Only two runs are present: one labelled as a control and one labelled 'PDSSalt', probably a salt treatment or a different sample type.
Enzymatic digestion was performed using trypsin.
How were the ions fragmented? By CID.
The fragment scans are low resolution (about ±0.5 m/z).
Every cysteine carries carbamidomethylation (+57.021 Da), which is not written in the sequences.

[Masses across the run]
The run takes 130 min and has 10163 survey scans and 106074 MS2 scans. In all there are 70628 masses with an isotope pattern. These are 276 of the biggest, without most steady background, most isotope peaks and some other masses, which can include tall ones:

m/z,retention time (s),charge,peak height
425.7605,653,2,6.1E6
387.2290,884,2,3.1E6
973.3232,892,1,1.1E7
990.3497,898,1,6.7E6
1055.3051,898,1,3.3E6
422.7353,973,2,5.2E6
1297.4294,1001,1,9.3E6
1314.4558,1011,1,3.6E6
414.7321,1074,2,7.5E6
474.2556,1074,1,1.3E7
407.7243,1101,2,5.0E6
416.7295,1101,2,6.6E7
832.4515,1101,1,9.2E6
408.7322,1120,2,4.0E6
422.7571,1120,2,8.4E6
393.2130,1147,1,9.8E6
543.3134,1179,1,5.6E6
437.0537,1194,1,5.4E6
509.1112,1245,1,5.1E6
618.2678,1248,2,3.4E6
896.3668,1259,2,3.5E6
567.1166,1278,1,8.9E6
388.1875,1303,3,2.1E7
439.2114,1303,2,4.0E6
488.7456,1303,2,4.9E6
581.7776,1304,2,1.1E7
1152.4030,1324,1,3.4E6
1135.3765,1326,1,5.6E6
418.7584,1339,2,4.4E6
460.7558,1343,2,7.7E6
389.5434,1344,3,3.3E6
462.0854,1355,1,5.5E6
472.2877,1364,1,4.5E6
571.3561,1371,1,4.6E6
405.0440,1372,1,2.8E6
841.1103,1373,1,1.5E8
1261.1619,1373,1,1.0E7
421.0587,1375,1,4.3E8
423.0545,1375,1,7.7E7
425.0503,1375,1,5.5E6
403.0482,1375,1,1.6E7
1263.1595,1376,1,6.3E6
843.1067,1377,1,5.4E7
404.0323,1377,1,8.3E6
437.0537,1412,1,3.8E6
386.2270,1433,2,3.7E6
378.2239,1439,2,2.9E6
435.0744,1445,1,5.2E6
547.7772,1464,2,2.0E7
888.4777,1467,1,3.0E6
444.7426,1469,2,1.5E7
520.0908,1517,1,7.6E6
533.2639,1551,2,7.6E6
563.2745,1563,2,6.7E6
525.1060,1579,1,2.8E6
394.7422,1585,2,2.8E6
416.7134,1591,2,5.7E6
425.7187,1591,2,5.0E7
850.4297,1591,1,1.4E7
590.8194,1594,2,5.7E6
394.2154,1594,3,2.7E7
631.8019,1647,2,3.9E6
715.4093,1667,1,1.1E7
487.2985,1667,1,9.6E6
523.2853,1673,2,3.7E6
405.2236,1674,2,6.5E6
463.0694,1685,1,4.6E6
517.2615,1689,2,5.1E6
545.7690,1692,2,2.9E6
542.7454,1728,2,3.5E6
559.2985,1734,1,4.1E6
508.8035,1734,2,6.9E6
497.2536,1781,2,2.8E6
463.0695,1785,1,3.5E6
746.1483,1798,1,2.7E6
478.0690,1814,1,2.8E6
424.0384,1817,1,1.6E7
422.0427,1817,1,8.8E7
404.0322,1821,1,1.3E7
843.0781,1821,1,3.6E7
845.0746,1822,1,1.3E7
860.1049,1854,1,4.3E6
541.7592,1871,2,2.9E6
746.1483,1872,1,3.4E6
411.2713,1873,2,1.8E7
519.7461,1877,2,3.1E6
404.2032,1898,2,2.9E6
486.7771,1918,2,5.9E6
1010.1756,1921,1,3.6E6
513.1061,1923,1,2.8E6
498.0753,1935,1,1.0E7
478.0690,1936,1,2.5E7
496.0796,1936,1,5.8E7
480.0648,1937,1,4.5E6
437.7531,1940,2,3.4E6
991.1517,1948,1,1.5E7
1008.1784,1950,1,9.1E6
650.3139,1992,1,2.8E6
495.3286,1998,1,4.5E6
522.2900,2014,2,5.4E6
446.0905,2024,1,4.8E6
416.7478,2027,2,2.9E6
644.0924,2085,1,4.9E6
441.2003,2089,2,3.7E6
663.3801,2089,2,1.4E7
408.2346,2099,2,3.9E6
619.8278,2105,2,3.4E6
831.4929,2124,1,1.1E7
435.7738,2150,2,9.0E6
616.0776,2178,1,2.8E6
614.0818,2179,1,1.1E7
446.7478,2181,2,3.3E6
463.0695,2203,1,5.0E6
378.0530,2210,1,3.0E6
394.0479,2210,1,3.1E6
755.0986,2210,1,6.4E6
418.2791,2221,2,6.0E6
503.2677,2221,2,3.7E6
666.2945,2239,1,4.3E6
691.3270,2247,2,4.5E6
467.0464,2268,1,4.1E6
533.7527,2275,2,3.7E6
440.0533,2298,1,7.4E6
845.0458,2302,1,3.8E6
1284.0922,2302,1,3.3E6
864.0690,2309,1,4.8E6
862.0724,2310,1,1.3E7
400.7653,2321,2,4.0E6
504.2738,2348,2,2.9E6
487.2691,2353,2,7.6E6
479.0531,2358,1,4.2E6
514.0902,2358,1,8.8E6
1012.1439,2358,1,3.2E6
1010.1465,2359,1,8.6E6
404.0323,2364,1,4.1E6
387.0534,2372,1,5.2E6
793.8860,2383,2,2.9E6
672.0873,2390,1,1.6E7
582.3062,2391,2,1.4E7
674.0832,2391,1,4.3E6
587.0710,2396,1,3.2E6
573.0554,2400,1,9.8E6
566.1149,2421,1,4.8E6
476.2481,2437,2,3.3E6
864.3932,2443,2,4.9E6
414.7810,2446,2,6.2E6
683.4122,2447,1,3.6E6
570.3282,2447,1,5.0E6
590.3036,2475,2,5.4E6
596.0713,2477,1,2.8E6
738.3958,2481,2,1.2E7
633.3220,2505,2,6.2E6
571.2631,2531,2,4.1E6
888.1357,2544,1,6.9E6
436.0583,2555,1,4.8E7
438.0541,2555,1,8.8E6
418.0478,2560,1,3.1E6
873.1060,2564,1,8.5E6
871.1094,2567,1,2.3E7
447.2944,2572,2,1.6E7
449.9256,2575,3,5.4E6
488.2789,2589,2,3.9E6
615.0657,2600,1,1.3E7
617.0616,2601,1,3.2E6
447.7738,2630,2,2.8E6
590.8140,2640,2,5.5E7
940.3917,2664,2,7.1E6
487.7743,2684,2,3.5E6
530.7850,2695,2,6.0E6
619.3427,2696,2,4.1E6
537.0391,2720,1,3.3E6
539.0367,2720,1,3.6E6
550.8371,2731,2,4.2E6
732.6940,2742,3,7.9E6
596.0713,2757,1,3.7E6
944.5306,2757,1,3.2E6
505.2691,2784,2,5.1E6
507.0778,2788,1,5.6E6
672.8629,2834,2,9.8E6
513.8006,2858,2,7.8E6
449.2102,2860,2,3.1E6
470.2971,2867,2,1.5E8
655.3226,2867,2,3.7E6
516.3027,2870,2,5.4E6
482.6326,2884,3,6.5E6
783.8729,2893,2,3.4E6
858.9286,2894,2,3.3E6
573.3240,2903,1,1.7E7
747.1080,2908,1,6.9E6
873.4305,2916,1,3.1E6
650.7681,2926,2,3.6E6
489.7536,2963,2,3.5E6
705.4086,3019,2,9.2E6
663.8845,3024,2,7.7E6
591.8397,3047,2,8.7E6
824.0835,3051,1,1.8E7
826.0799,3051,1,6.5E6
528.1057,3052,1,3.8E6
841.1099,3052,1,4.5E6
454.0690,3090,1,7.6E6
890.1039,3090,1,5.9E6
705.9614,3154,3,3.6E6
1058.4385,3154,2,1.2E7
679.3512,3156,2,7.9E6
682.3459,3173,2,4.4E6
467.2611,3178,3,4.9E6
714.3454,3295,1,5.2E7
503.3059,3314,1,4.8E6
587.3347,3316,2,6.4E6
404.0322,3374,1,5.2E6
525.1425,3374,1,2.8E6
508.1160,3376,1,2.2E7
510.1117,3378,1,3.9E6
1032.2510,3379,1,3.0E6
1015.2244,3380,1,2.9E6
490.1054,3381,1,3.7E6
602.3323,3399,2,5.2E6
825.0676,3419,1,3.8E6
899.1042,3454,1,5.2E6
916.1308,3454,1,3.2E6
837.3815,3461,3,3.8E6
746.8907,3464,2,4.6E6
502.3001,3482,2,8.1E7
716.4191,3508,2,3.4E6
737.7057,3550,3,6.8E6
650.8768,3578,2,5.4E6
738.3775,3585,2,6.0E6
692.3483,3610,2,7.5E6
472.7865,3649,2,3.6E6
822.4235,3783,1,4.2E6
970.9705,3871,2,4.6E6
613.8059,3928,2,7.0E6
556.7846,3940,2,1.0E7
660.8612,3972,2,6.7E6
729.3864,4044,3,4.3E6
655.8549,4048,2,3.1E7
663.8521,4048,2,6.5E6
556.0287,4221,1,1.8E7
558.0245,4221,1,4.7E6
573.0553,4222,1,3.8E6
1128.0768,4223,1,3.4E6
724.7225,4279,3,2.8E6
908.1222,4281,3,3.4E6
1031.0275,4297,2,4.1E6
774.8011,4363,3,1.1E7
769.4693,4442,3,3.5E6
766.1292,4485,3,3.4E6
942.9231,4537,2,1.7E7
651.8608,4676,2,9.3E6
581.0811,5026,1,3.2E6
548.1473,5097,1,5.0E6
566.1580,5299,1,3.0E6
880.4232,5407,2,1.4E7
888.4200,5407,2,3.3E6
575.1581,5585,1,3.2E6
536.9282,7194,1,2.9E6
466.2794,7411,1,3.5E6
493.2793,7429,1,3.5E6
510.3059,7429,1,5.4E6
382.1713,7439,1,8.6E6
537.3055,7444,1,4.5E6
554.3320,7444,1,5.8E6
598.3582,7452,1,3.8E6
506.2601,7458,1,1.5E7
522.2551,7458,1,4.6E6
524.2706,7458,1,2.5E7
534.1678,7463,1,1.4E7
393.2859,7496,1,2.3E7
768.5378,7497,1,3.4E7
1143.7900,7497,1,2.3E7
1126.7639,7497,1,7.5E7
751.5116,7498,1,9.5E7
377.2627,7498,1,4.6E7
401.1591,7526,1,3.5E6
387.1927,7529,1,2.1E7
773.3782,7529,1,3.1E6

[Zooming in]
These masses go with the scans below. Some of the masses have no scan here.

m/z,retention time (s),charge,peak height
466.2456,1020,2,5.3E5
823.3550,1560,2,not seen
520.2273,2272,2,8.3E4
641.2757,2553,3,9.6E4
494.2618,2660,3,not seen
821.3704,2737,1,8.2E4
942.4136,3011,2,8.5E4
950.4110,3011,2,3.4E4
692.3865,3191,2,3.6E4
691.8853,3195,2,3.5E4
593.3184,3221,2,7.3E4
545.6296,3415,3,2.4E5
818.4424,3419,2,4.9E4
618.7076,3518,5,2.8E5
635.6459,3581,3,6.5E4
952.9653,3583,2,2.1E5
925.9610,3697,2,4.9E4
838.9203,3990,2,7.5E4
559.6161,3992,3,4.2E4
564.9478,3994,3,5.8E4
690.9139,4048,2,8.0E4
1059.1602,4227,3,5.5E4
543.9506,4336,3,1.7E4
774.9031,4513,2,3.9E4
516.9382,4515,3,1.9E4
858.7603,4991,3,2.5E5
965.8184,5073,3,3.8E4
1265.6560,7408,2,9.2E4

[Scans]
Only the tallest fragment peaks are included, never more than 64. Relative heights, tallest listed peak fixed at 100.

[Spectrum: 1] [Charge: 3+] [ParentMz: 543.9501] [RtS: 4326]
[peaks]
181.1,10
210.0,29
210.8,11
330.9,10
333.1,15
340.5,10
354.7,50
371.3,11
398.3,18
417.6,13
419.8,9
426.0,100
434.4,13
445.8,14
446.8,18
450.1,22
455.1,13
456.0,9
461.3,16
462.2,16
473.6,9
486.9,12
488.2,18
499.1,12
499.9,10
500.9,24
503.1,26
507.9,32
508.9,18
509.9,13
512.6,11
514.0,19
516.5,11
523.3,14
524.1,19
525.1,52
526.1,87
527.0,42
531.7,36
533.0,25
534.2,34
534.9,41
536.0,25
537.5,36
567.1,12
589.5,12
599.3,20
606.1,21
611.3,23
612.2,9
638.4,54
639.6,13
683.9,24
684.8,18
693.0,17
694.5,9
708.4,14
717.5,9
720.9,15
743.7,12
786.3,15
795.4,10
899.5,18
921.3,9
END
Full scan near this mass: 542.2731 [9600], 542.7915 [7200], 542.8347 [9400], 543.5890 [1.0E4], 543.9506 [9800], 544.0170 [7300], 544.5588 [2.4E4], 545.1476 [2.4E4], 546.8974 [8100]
Candidate: LMDFVIDSPPPELR at M+1, very strong, 99%
Labelled peaks:
354.7 → y6^2
398.3 → y7^2
417.6 → b7^2
461.3 → b8^2
514.0 → y4
537.5 → prec-18^3
606.1 → b5
611.3 → y5
612.2 → y5 M+1
693.0 → y12^2
708.4 → y6
795.4 → y7
921.3 → b8

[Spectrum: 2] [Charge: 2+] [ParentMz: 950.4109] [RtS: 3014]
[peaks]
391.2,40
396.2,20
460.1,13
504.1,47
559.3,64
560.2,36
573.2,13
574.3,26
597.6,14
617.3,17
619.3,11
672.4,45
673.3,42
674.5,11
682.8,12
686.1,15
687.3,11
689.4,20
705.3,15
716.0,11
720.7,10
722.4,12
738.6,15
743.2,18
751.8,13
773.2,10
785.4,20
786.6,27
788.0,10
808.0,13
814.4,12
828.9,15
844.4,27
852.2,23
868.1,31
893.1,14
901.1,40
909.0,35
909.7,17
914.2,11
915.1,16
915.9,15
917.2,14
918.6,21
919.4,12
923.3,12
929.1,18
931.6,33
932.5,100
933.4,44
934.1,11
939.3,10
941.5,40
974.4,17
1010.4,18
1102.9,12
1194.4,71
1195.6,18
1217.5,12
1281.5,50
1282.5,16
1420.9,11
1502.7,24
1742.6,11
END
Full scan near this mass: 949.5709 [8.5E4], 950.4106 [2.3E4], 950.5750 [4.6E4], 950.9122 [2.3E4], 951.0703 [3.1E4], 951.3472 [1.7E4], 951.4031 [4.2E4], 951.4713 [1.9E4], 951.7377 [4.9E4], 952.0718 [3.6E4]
Candidate: VLGEGYSPDDEEDM(ox)TVK, very strong, 99%
Labelled peaks:
597.6 → y10^2
619.3 → b6
785.4 → b8-18
844.4 → y15^2
901.1 → y16^2
941.5 → prec-18^2
1194.4 → y10
1195.6 → y10 M+1
1281.5 → y11
1282.5 → y11 M+1

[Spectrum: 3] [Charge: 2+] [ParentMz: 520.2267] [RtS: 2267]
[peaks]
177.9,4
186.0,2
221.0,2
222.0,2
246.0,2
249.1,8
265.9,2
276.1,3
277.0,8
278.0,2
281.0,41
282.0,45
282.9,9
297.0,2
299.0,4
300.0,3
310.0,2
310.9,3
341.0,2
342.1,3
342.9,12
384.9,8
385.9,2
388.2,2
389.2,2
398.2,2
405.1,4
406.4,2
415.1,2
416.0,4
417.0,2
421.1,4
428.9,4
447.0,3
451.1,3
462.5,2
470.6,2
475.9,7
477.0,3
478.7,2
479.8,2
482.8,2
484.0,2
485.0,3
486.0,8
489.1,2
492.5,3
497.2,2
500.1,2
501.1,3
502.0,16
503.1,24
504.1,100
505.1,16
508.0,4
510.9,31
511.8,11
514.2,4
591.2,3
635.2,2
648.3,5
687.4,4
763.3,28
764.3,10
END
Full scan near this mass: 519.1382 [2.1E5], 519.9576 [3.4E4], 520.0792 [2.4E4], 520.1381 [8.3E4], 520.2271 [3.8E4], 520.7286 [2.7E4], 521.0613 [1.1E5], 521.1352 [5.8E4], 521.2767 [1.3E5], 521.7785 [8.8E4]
Candidate: FEDGWETR, very strong, 99%
Labelled peaks:
249.1 → a2
276.1 → y2
277.0 → b2
405.1 → y3
510.9 → prec-18^2
591.2 → y4
635.2 → b5
648.3 → y5
763.3 → y6

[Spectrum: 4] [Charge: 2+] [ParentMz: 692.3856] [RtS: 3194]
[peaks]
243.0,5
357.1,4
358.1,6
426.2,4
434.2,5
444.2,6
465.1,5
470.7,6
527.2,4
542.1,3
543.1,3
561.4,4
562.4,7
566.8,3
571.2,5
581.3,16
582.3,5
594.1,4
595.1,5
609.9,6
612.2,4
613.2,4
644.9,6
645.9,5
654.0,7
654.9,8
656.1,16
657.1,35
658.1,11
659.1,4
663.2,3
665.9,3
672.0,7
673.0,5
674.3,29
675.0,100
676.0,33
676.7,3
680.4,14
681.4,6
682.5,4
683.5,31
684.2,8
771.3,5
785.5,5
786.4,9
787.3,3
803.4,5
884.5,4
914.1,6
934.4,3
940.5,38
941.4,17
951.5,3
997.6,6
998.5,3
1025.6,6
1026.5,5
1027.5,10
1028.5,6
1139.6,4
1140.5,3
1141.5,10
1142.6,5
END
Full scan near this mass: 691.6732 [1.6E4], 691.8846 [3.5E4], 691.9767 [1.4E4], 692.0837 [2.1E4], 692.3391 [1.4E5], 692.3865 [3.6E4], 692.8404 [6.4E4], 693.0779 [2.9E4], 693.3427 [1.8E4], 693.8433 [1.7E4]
Candidate: ASNILLDANLNPK at M+1, moderate, 70%
Labelled peaks:
612.2 → b6
656.1 → y6 or y12^2
771.3 → y7
1025.6 → b10
1026.5 → b10 M+1
1139.6 → b11

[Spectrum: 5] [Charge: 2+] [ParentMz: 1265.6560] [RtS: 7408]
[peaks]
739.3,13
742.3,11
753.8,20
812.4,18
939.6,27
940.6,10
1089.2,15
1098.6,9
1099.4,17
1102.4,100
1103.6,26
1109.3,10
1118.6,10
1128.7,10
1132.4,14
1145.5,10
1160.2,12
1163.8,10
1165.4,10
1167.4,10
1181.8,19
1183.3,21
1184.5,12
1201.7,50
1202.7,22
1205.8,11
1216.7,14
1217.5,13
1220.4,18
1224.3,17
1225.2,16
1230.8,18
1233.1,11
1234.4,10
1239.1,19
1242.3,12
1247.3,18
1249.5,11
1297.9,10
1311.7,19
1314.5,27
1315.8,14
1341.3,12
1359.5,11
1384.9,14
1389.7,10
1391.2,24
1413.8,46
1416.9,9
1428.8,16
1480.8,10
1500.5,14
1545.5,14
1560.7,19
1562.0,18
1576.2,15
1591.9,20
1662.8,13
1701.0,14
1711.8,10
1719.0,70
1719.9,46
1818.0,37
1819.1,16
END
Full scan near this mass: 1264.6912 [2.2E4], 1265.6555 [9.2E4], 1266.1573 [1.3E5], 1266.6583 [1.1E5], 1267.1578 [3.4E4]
Candidate: GDGLGAEIVGTFVLVYTVFSATDAK, strong, 90%
Labelled peaks:
739.3 → y7
812.4 → b9
939.6 → y9
940.6 → y9 M+1
1102.4 → y10
1103.6 → y10 M+1
1201.7 → y11
1202.7 → y11 M+1
1216.7 → b13
1311.7 → b14-18
1413.8 → y13
1428.8 → b15
1560.7 → y14
1591.9 → b16
1701.0 → y16-18
1719.0 → y16
1719.9 → y16 M+1
1818.0 → y17
1819.1 → y17 M+1

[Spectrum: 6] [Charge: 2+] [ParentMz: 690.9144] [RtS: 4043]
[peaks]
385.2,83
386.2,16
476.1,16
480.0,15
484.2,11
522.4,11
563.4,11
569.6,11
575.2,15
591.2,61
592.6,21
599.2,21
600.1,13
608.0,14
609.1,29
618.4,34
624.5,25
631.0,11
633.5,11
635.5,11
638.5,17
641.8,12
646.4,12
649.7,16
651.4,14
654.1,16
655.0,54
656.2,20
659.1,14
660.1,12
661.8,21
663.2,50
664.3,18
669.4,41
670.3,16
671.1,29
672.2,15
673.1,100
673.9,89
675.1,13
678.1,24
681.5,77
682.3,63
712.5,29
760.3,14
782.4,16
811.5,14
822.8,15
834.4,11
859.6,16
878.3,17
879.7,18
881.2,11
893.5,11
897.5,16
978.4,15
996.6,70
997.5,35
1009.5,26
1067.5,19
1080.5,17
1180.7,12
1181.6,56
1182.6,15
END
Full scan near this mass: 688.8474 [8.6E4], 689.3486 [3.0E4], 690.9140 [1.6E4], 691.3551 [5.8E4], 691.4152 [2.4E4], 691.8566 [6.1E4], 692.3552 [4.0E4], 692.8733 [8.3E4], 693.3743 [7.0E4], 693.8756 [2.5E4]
Candidate: SLLAGQVLDVPLR, very strong, 99%
Labelled peaks:
385.2 → y3 or b4
484.2 → y4
591.2 → y11^2
599.2 → y5
651.4 → b7-18
669.4 → b7
670.3 → b7 M+1
681.5 → prec-18^2
712.5 → y6
782.4 → b8
811.5 → y7
897.5 → b9
996.6 → y9
997.5 → y9 M+1
1067.5 → y10
1180.7 → y11

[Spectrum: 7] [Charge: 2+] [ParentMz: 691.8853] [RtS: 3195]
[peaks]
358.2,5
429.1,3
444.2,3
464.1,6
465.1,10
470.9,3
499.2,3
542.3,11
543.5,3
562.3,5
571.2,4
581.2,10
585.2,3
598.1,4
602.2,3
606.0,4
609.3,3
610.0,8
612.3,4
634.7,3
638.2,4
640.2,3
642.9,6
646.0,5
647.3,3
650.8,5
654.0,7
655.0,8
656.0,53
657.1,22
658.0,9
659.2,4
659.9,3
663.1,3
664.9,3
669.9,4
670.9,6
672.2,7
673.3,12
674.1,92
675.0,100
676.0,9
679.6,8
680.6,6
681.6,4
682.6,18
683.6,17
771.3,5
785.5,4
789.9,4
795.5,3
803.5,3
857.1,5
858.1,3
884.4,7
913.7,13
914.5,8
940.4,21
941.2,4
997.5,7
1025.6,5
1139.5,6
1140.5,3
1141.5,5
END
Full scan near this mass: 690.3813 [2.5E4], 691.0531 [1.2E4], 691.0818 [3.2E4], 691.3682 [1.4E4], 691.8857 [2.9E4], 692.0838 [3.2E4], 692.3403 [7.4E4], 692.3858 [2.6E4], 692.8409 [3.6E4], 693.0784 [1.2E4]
Candidate: ASNILLDANLNPK, very strong, 99%
Labelled peaks:
585.2 → y5
612.3 → b6
656.0 → y6 or y12^2
682.6 → prec-18^2
771.3 → y7
1025.6 → b10
1139.5 → b11
1140.5 → b11 M+1

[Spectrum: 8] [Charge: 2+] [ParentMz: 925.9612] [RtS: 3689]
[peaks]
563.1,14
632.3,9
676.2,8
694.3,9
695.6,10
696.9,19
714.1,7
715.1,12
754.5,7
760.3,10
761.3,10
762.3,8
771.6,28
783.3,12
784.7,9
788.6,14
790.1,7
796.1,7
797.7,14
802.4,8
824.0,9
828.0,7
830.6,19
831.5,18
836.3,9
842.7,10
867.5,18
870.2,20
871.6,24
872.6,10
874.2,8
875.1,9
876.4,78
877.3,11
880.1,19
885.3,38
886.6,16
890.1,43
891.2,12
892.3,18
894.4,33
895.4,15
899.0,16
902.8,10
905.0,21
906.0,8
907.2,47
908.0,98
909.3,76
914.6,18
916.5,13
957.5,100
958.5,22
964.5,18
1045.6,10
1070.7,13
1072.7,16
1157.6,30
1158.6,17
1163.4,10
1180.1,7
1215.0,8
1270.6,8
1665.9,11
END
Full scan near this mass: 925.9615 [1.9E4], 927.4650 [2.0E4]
Candidate: SQSDYISIPVEGPYKPA, strong, 90%
Labelled peaks:
563.1 → b5-18
632.3 → y6
676.2 → b6-18
694.3 → b6
761.3 → y7
876.4 → b8-18
877.3 → b8-18 M+1
894.4 → b8
895.4 → b8 M+1
957.5 → y9
958.5 → y9 M+1
1070.7 → y10
1157.6 → y11
1158.6 → y11 M+1
1270.6 → y12

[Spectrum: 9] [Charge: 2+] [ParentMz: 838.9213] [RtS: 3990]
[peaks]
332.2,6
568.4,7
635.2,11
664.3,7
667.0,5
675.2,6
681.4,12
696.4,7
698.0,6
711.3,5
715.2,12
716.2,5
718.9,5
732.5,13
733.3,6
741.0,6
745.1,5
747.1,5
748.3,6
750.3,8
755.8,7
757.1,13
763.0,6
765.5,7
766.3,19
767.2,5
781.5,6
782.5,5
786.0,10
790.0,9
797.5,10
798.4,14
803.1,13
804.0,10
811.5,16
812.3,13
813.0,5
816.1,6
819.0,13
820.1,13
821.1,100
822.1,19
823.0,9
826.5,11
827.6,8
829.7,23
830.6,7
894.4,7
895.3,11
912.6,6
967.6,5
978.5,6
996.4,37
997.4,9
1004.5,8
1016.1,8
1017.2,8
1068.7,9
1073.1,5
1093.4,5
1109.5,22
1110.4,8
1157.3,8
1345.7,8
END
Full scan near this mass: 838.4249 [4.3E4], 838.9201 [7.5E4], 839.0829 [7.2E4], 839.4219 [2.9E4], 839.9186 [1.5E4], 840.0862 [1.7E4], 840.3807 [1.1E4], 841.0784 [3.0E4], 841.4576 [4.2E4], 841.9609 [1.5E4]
Candidate: VLNQLLTEMDGMNAK, very strong, 99%
Labelled peaks:
332.2 → y3
568.4 → b5
635.2 → y6
664.3 → b6-17
681.4 → b6
748.3 → y7-18
765.5 → b7-17
766.3 → y7
767.2 → y7 M+1
782.5 → b7
894.4 → b8-17
895.3 → y8
978.5 → y9-18
996.4 → y9
997.4 → y9 M+1
1109.5 → y10
1110.4 → y10 M+1
1345.7 → b12

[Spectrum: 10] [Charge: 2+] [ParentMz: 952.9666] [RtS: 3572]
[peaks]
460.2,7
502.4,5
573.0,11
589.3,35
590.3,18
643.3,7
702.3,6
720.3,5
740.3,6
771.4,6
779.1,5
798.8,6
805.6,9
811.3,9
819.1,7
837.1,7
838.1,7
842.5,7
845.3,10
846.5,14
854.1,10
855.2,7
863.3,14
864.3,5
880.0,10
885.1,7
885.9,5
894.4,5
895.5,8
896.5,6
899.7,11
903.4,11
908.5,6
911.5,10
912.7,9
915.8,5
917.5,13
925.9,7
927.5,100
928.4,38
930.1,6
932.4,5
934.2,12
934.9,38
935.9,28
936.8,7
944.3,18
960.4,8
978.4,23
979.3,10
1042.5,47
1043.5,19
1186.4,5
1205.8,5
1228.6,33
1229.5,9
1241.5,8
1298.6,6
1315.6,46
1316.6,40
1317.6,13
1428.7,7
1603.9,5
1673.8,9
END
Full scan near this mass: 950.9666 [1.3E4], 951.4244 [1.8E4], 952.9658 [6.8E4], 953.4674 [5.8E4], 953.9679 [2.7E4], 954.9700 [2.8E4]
Candidate: FNSQLSWDPQISQAAGR, very strong, 99%
Labelled peaks:
460.2 → b4-17
502.4 → y5
589.3 → y6
590.3 → b5
702.3 → y7
779.1 → y14^2
845.3 → b7-18
846.5 → b7-17
863.3 → b7
864.3 → b7 M+1
927.5 → y9
928.4 → y9 M+1
960.4 → b8-18
978.4 → b8
979.3 → b8 M+1
1042.5 → y10
1043.5 → y10 M+1
1186.4 → b10-17
1228.6 → y11
1229.5 → y11 M+1
1315.6 → y12
1428.7 → y13
1673.8 → b15

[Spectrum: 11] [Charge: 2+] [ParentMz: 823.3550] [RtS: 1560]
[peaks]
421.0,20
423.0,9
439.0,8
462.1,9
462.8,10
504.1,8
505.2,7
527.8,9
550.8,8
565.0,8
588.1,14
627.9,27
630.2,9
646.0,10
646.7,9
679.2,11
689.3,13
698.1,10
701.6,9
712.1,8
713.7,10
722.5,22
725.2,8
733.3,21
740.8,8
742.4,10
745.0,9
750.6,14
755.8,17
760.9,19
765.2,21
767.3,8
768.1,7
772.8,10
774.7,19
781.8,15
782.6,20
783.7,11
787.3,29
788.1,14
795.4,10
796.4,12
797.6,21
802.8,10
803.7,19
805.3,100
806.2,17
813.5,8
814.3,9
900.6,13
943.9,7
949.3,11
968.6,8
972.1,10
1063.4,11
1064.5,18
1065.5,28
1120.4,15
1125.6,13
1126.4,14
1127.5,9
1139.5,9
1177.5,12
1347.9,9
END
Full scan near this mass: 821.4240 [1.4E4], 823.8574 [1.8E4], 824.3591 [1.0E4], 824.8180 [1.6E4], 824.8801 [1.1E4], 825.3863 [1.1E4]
Candidate: EPELGGGGSEGGDGAGSGR, strong, 90%
Labelled peaks:
504.1 → y6
646.0 → y16^2
679.2 → b8-18
733.3 → y9
814.3 → prec-18^2
949.3 → y11
1063.4 → y13
1120.4 → y14
1177.5 → y15

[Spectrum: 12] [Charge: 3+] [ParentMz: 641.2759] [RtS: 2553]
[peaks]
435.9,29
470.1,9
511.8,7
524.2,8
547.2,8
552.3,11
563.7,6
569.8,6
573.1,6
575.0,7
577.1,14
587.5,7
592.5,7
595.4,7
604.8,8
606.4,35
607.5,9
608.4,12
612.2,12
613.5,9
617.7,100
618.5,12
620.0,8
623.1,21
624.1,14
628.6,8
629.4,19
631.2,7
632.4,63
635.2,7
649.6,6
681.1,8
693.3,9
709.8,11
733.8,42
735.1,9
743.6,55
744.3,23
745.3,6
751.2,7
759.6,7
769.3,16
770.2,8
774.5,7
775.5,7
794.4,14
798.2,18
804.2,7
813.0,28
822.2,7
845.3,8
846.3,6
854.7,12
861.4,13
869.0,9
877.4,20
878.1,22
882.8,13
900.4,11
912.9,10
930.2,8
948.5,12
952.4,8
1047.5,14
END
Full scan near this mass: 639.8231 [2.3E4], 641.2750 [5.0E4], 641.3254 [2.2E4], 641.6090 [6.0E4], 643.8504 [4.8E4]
Candidate: APESAWQHDMYSDASAR, very strong, 99%
Labelled peaks:
511.8 → b9^2
577.1 → y10^2 or b10^2
606.4 → y6
607.5 → y6 M+1
617.7 → y16^3
733.8 → y12^2
769.3 → y7 or y13^2
813.0 → y14^2
877.4 → y15^2
900.4 → y8

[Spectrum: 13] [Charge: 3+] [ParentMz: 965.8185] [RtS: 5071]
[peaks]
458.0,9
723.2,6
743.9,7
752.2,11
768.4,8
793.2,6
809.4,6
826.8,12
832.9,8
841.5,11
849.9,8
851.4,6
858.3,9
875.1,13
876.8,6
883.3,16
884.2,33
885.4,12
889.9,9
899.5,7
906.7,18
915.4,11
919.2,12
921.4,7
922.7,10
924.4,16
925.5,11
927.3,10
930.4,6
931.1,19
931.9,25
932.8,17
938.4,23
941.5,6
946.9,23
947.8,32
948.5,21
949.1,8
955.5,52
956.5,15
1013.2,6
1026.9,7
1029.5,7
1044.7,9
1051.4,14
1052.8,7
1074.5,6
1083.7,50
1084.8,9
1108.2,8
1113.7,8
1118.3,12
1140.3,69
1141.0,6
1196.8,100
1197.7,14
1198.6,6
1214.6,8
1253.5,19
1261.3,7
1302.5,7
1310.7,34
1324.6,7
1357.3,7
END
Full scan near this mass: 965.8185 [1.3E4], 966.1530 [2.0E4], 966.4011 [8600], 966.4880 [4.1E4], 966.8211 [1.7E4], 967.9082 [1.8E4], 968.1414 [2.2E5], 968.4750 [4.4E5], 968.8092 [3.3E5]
Candidate: EFNIILDDVAITHLSYGADFSQAVEK, very strong, 99%
Labelled peaks:
826.8 → y15^2
841.5 → b15^2
883.3 → y16^2
919.2 → y17^2
1044.7 → b19^2
1051.4 → y10
1074.5 → y20-18^2
1083.7 → y20^2
1118.3 → b20^2
1140.3 → y21^2
1196.8 → y22^2
1214.6 → y11
1253.5 → y23^2
1261.3 → b23^2

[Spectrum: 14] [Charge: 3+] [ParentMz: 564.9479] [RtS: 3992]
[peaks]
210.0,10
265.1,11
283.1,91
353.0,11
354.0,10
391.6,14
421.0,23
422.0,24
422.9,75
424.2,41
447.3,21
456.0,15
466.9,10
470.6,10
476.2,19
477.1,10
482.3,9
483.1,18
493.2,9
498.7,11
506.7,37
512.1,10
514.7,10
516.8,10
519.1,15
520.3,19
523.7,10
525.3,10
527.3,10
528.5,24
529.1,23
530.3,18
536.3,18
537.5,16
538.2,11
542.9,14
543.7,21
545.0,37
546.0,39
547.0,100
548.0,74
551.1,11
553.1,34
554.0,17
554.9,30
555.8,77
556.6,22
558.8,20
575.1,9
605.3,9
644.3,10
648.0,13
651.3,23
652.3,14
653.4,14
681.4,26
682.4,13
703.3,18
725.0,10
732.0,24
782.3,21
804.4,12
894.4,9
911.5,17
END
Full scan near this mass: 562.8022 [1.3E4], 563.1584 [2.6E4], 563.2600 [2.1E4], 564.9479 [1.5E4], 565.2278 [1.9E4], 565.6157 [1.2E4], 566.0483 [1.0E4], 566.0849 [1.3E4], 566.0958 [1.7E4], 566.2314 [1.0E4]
Candidate: VLNQLLTEMDGM(ox)NAK, moderate, 80% / VLNQLLTEM(ox)DGMNAK, very weak, 10%
Same sequence; the site is what is uncertain.
Labelled peaks, taking the likeliest candidate:
391.6 → y7^2 or b7^2
506.7 → y9^2
536.3 → y5
651.3 → y6
681.4 → b6 or b12^2
782.3 → y7 or b7
911.5 → b8

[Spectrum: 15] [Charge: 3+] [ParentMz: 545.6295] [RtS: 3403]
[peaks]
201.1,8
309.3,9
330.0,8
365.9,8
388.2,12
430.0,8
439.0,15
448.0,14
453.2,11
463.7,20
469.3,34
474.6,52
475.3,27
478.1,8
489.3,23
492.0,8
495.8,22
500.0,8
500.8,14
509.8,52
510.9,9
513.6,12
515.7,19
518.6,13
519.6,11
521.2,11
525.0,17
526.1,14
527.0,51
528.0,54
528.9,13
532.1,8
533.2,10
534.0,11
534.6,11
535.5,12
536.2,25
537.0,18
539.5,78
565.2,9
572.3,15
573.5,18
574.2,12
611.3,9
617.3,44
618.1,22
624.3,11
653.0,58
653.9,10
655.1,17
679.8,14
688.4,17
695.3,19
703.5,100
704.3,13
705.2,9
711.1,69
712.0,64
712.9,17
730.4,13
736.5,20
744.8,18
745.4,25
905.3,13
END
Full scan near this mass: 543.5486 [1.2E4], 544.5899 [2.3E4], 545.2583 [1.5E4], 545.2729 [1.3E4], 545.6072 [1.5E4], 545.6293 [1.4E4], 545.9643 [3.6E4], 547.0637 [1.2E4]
Candidate: KNESIFGELQTQLK, very strong, 99%
Labelled peaks:
388.2 → y3
453.2 → b8^2
489.3 → y4
509.8 → b9^2
572.3 → b5
617.3 → y5
618.1 → y5 M+1
624.3 → b11^2
730.4 → y6
905.3 → b8

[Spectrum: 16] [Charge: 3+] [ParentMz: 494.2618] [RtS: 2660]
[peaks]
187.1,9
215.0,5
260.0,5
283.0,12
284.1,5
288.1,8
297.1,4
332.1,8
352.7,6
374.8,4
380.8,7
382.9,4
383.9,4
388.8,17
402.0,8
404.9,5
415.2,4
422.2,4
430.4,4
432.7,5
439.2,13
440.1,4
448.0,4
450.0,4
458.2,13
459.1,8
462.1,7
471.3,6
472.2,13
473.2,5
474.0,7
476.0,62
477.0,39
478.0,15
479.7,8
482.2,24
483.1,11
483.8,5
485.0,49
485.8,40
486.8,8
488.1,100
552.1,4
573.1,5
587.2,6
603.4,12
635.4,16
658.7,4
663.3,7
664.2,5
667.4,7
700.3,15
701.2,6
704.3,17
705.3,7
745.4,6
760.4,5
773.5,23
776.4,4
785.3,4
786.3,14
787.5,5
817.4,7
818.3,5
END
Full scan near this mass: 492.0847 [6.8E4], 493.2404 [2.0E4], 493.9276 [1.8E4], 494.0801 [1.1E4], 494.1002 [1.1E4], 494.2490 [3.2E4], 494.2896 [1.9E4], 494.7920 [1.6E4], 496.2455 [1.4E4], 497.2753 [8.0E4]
Candidate: KNEYQLTDDIIK at M+1, very strong, 99%
Labelled peaks:
187.1 → y3^2 or b3^2
215.0 → a2
260.0 → y2
352.7 → y6^2
388.8 → b6^2
439.2 → b7^2
603.4 → y5
663.3 → b5
704.3 → y6
705.3 → y6 M+1
776.4 → b6
817.4 → y7
818.3 → y7 M+1

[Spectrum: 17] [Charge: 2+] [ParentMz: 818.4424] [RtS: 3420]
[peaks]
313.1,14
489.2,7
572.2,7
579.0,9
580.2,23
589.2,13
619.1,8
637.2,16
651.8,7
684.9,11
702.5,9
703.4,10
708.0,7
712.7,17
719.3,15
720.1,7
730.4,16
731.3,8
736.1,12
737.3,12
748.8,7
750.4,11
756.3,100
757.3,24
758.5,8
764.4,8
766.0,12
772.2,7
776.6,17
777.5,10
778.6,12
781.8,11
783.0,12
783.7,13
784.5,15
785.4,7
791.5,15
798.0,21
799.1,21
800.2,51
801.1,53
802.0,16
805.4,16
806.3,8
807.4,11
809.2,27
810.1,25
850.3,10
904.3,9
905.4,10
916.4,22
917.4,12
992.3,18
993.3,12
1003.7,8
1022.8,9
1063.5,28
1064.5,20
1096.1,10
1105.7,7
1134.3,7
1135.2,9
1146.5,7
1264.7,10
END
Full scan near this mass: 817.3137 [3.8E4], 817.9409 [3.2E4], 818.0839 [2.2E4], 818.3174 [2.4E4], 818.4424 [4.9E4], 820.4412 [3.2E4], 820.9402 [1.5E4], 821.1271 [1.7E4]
Candidate: KNESIFGELQTQLK at M+1, moderate, 75%
Labelled peaks:
489.2 → y4
572.2 → b5
719.3 → b6
730.4 → y6
731.3 → y6 M+1
905.4 → b8
916.4 → y8
917.4 → y8 M+1
1063.5 → y9
1064.5 → y9 M+1
1146.5 → b10

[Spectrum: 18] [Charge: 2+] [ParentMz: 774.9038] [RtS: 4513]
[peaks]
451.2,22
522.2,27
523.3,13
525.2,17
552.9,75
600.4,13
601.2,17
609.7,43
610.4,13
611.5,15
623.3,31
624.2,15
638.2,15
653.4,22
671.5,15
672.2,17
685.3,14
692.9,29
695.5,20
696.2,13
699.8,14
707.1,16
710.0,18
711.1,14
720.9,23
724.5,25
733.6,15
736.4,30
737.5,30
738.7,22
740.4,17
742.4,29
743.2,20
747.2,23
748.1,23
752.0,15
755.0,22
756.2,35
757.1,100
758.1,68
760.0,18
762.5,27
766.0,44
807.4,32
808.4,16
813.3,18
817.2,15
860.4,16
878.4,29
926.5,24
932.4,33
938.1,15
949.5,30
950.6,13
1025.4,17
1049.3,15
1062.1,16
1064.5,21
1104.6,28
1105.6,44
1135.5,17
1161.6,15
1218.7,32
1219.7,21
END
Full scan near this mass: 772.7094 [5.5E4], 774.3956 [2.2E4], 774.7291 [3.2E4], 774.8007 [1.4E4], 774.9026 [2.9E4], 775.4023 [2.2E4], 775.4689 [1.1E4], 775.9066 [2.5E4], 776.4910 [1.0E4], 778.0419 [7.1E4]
Candidate: AGGLDADAAALTAYLR, very strong, 99%
Labelled peaks:
451.2 → y3
522.2 → y4
623.3 → y5
624.2 → y5 M+1
736.4 → y6
742.4 → b9
766.0 → prec-18^2
807.4 → y7
808.4 → y7 M+1
813.3 → b10
860.4 → y8-18
878.4 → y8
926.5 → b11
949.5 → y9
950.6 → y9 M+1
1064.5 → y10
1135.5 → y11

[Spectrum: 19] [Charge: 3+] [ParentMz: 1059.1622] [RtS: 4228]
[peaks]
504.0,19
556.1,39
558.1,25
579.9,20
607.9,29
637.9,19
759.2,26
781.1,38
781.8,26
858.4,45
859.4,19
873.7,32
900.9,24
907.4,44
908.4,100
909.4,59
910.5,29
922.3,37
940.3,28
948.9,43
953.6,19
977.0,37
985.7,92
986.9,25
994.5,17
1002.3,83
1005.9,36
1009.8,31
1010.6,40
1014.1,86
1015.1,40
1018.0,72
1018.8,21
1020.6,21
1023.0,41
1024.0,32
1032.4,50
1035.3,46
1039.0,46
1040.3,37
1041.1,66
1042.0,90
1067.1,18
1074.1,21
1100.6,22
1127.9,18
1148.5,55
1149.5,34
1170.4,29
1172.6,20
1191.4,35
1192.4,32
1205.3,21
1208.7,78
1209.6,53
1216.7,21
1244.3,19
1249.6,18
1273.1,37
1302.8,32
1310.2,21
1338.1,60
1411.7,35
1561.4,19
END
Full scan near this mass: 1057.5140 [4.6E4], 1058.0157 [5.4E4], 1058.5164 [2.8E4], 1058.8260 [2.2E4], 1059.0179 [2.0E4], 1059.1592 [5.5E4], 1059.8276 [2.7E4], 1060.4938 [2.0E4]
Candidate: DTHFEEYIIGPDDELADDGLAPDEEKLK at M+1, strong, 90%
Labelled peaks:
607.9 → y11^2
759.2 → b6
858.4 → y7
859.4 → y7 M+1
922.3 → b7
985.7 → y18^2
986.9 → y26^3
1014.1 → y19^2
1020.6 → y27^3
1035.3 → b8
1067.1 → b19^2
1148.5 → b9
1149.5 → b9 M+1
1205.3 → b10
1208.7 → y22^2
1273.1 → y23^2
1338.1 → y24^2

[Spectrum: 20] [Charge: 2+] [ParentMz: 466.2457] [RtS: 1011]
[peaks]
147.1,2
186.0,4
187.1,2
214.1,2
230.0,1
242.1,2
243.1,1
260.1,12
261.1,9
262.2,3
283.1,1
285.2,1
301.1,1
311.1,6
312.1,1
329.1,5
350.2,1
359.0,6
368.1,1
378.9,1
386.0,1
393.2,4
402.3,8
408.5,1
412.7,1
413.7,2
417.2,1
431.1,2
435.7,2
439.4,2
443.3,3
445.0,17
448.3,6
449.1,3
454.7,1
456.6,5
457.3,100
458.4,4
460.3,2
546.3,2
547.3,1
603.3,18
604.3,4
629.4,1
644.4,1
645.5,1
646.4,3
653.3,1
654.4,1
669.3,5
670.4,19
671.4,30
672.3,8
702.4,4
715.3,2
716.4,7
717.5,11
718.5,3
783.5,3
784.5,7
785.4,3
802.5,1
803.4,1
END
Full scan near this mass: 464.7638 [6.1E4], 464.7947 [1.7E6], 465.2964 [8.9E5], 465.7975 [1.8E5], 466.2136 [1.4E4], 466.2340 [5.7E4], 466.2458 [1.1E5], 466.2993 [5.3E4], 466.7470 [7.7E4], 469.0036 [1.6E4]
Candidate: GATVGDAVNK, very strong, 98%
Labelled peaks:
311.1 → b4-18
329.1 → b4
402.3 → y8^2
457.3 → prec-18^2
546.3 → y5
603.3 → y6
604.3 → y6 M+1
671.4 → b8
672.3 → b8 M+1
702.4 → y7

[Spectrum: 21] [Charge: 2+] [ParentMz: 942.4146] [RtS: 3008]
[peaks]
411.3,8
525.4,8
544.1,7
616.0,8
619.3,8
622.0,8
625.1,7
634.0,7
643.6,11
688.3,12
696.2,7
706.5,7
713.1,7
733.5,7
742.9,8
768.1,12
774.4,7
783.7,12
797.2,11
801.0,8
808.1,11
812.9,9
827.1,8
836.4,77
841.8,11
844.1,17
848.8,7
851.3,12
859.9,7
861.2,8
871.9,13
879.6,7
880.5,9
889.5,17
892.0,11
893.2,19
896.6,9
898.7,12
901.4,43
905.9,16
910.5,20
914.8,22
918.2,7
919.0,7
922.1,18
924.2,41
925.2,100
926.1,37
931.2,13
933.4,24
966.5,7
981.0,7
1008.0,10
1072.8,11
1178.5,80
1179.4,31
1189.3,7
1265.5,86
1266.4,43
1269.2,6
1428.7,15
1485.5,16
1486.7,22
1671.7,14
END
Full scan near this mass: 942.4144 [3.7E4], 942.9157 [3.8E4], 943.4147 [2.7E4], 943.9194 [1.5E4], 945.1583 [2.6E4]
Compared with scan 2, the neutral mass is about 15.99 Da lighter. The peaks in common include that scan's b6. Moved by the same mass, divided by the ion's charge: scan 2's y10 to 1178.5, y11 to 1265.5, y15^2 to 836.4, y16^2 to 893.2.
Candidate: VLGEGYSPDDEEDMTVK, very strong, 99%
Labelled peaks:
619.3 → b6
688.3 → b7-18
706.5 → b7
808.1 → y14^2
836.4 → y15^2
851.3 → y7
893.2 → y16^2
933.4 → prec-18^2
966.5 → y8
1178.5 → y10
1179.4 → y10 M+1
1265.5 → y11
1266.4 → y11 M+1
1428.7 → y12
1485.5 → y13
1671.7 → y15

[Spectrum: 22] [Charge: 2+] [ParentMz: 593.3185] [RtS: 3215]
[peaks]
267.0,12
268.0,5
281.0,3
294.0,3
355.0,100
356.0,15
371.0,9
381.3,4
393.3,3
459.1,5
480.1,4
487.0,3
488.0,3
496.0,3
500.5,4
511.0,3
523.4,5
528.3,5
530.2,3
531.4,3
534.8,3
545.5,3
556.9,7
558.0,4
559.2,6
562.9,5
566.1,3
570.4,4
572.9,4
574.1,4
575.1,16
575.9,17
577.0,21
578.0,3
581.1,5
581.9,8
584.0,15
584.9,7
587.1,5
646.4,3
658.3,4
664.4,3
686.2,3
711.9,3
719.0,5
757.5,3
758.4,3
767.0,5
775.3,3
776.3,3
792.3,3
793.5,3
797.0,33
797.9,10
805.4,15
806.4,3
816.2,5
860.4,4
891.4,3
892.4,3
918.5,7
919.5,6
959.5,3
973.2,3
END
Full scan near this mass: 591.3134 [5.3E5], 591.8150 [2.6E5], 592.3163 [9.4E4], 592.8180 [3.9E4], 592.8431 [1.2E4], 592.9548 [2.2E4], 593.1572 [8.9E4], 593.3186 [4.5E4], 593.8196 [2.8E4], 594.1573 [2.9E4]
Candidate: GPIIFQGYYK, strong, 90%
Labelled peaks:
381.3 → b4
528.3 → b5
530.2 → y4
584.0 → prec-18^2
658.3 → y5
805.4 → y6
806.4 → y6 M+1
918.5 → y7

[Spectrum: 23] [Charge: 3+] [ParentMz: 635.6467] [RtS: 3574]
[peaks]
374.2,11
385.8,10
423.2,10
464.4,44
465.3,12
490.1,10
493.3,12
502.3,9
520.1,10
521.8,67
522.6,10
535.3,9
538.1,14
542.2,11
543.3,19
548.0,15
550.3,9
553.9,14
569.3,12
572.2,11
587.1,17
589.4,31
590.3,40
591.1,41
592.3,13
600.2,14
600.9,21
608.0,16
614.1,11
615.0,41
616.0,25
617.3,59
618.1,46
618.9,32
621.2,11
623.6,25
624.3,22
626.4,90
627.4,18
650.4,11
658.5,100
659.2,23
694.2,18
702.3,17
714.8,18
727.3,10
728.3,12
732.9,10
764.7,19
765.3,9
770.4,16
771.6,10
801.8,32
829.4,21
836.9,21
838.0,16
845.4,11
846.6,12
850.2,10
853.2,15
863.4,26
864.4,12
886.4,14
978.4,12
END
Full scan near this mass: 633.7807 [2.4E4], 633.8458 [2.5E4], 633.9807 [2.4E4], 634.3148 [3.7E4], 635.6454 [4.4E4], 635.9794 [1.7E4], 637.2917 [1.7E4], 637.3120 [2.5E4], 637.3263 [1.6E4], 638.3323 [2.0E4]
The same neutral mass as scan 10, in a different charge state and at about the same time. Recurring here: that scan's b5, b7, b8, y5 and y6.
Candidate: FNSQLSWDPQISQAAGR, very strong, 99%
Labelled peaks:
374.2 → y4
464.4 → y9^2
502.3 → y5
521.8 → y10^2
572.2 → b5-18 or y6-17
589.4 → y6
590.3 → b5
615.0 → y11^2
658.5 → y12^2
659.2 → b6-18 or b11^2
702.3 → y7 or b12^2
714.8 → y13^2
801.8 → b14^2
845.4 → b7-18
863.4 → b7
864.4 → b7 M+1
978.4 → b8

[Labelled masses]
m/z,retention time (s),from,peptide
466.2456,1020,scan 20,GATVGDAVNK
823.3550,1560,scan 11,EPELGGGGSEGGDGAGSGR
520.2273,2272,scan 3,FEDGWETR
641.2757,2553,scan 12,APESAWQHDMYSDASAR
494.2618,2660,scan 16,KNEYQLTDDIIK at M+1
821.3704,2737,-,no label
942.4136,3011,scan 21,VLGEGYSPDDEEDMTVK
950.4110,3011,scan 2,VLGEGYSPDDEEDM(ox)TVK
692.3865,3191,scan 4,ASNILLDANLNPK at M+1 (uncertain)
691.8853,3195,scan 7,ASNILLDANLNPK
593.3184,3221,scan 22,GPIIFQGYYK
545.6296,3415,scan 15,KNESIFGELQTQLK
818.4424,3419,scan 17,KNESIFGELQTQLK at M+1 (uncertain)
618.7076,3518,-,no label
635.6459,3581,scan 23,FNSQLSWDPQISQAAGR
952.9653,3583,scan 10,FNSQLSWDPQISQAAGR
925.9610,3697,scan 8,SQSDYISIPVEGPYKPA
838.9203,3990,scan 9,VLNQLLTEMDGMNAK
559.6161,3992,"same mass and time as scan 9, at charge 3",VLNQLLTEMDGMNAK
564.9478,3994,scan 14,VLNQLLTEMDGM(ox)NAK (site uncertain)
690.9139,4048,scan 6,SLLAGQVLDVPLR
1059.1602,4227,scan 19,DTHFEEYIIGPDDELADDGLAPDEEKLK at M+1
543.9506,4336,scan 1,LMDFVIDSPPPELR at M+1
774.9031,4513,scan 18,AGGLDADAAALTAYLR
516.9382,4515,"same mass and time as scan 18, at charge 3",AGGLDADAAALTAYLR
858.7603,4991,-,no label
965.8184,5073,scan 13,EFNIILDDVAITHLSYGADFSQAVEK
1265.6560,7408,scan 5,GDGLGAEIVGTFVLVYTVFSATDAK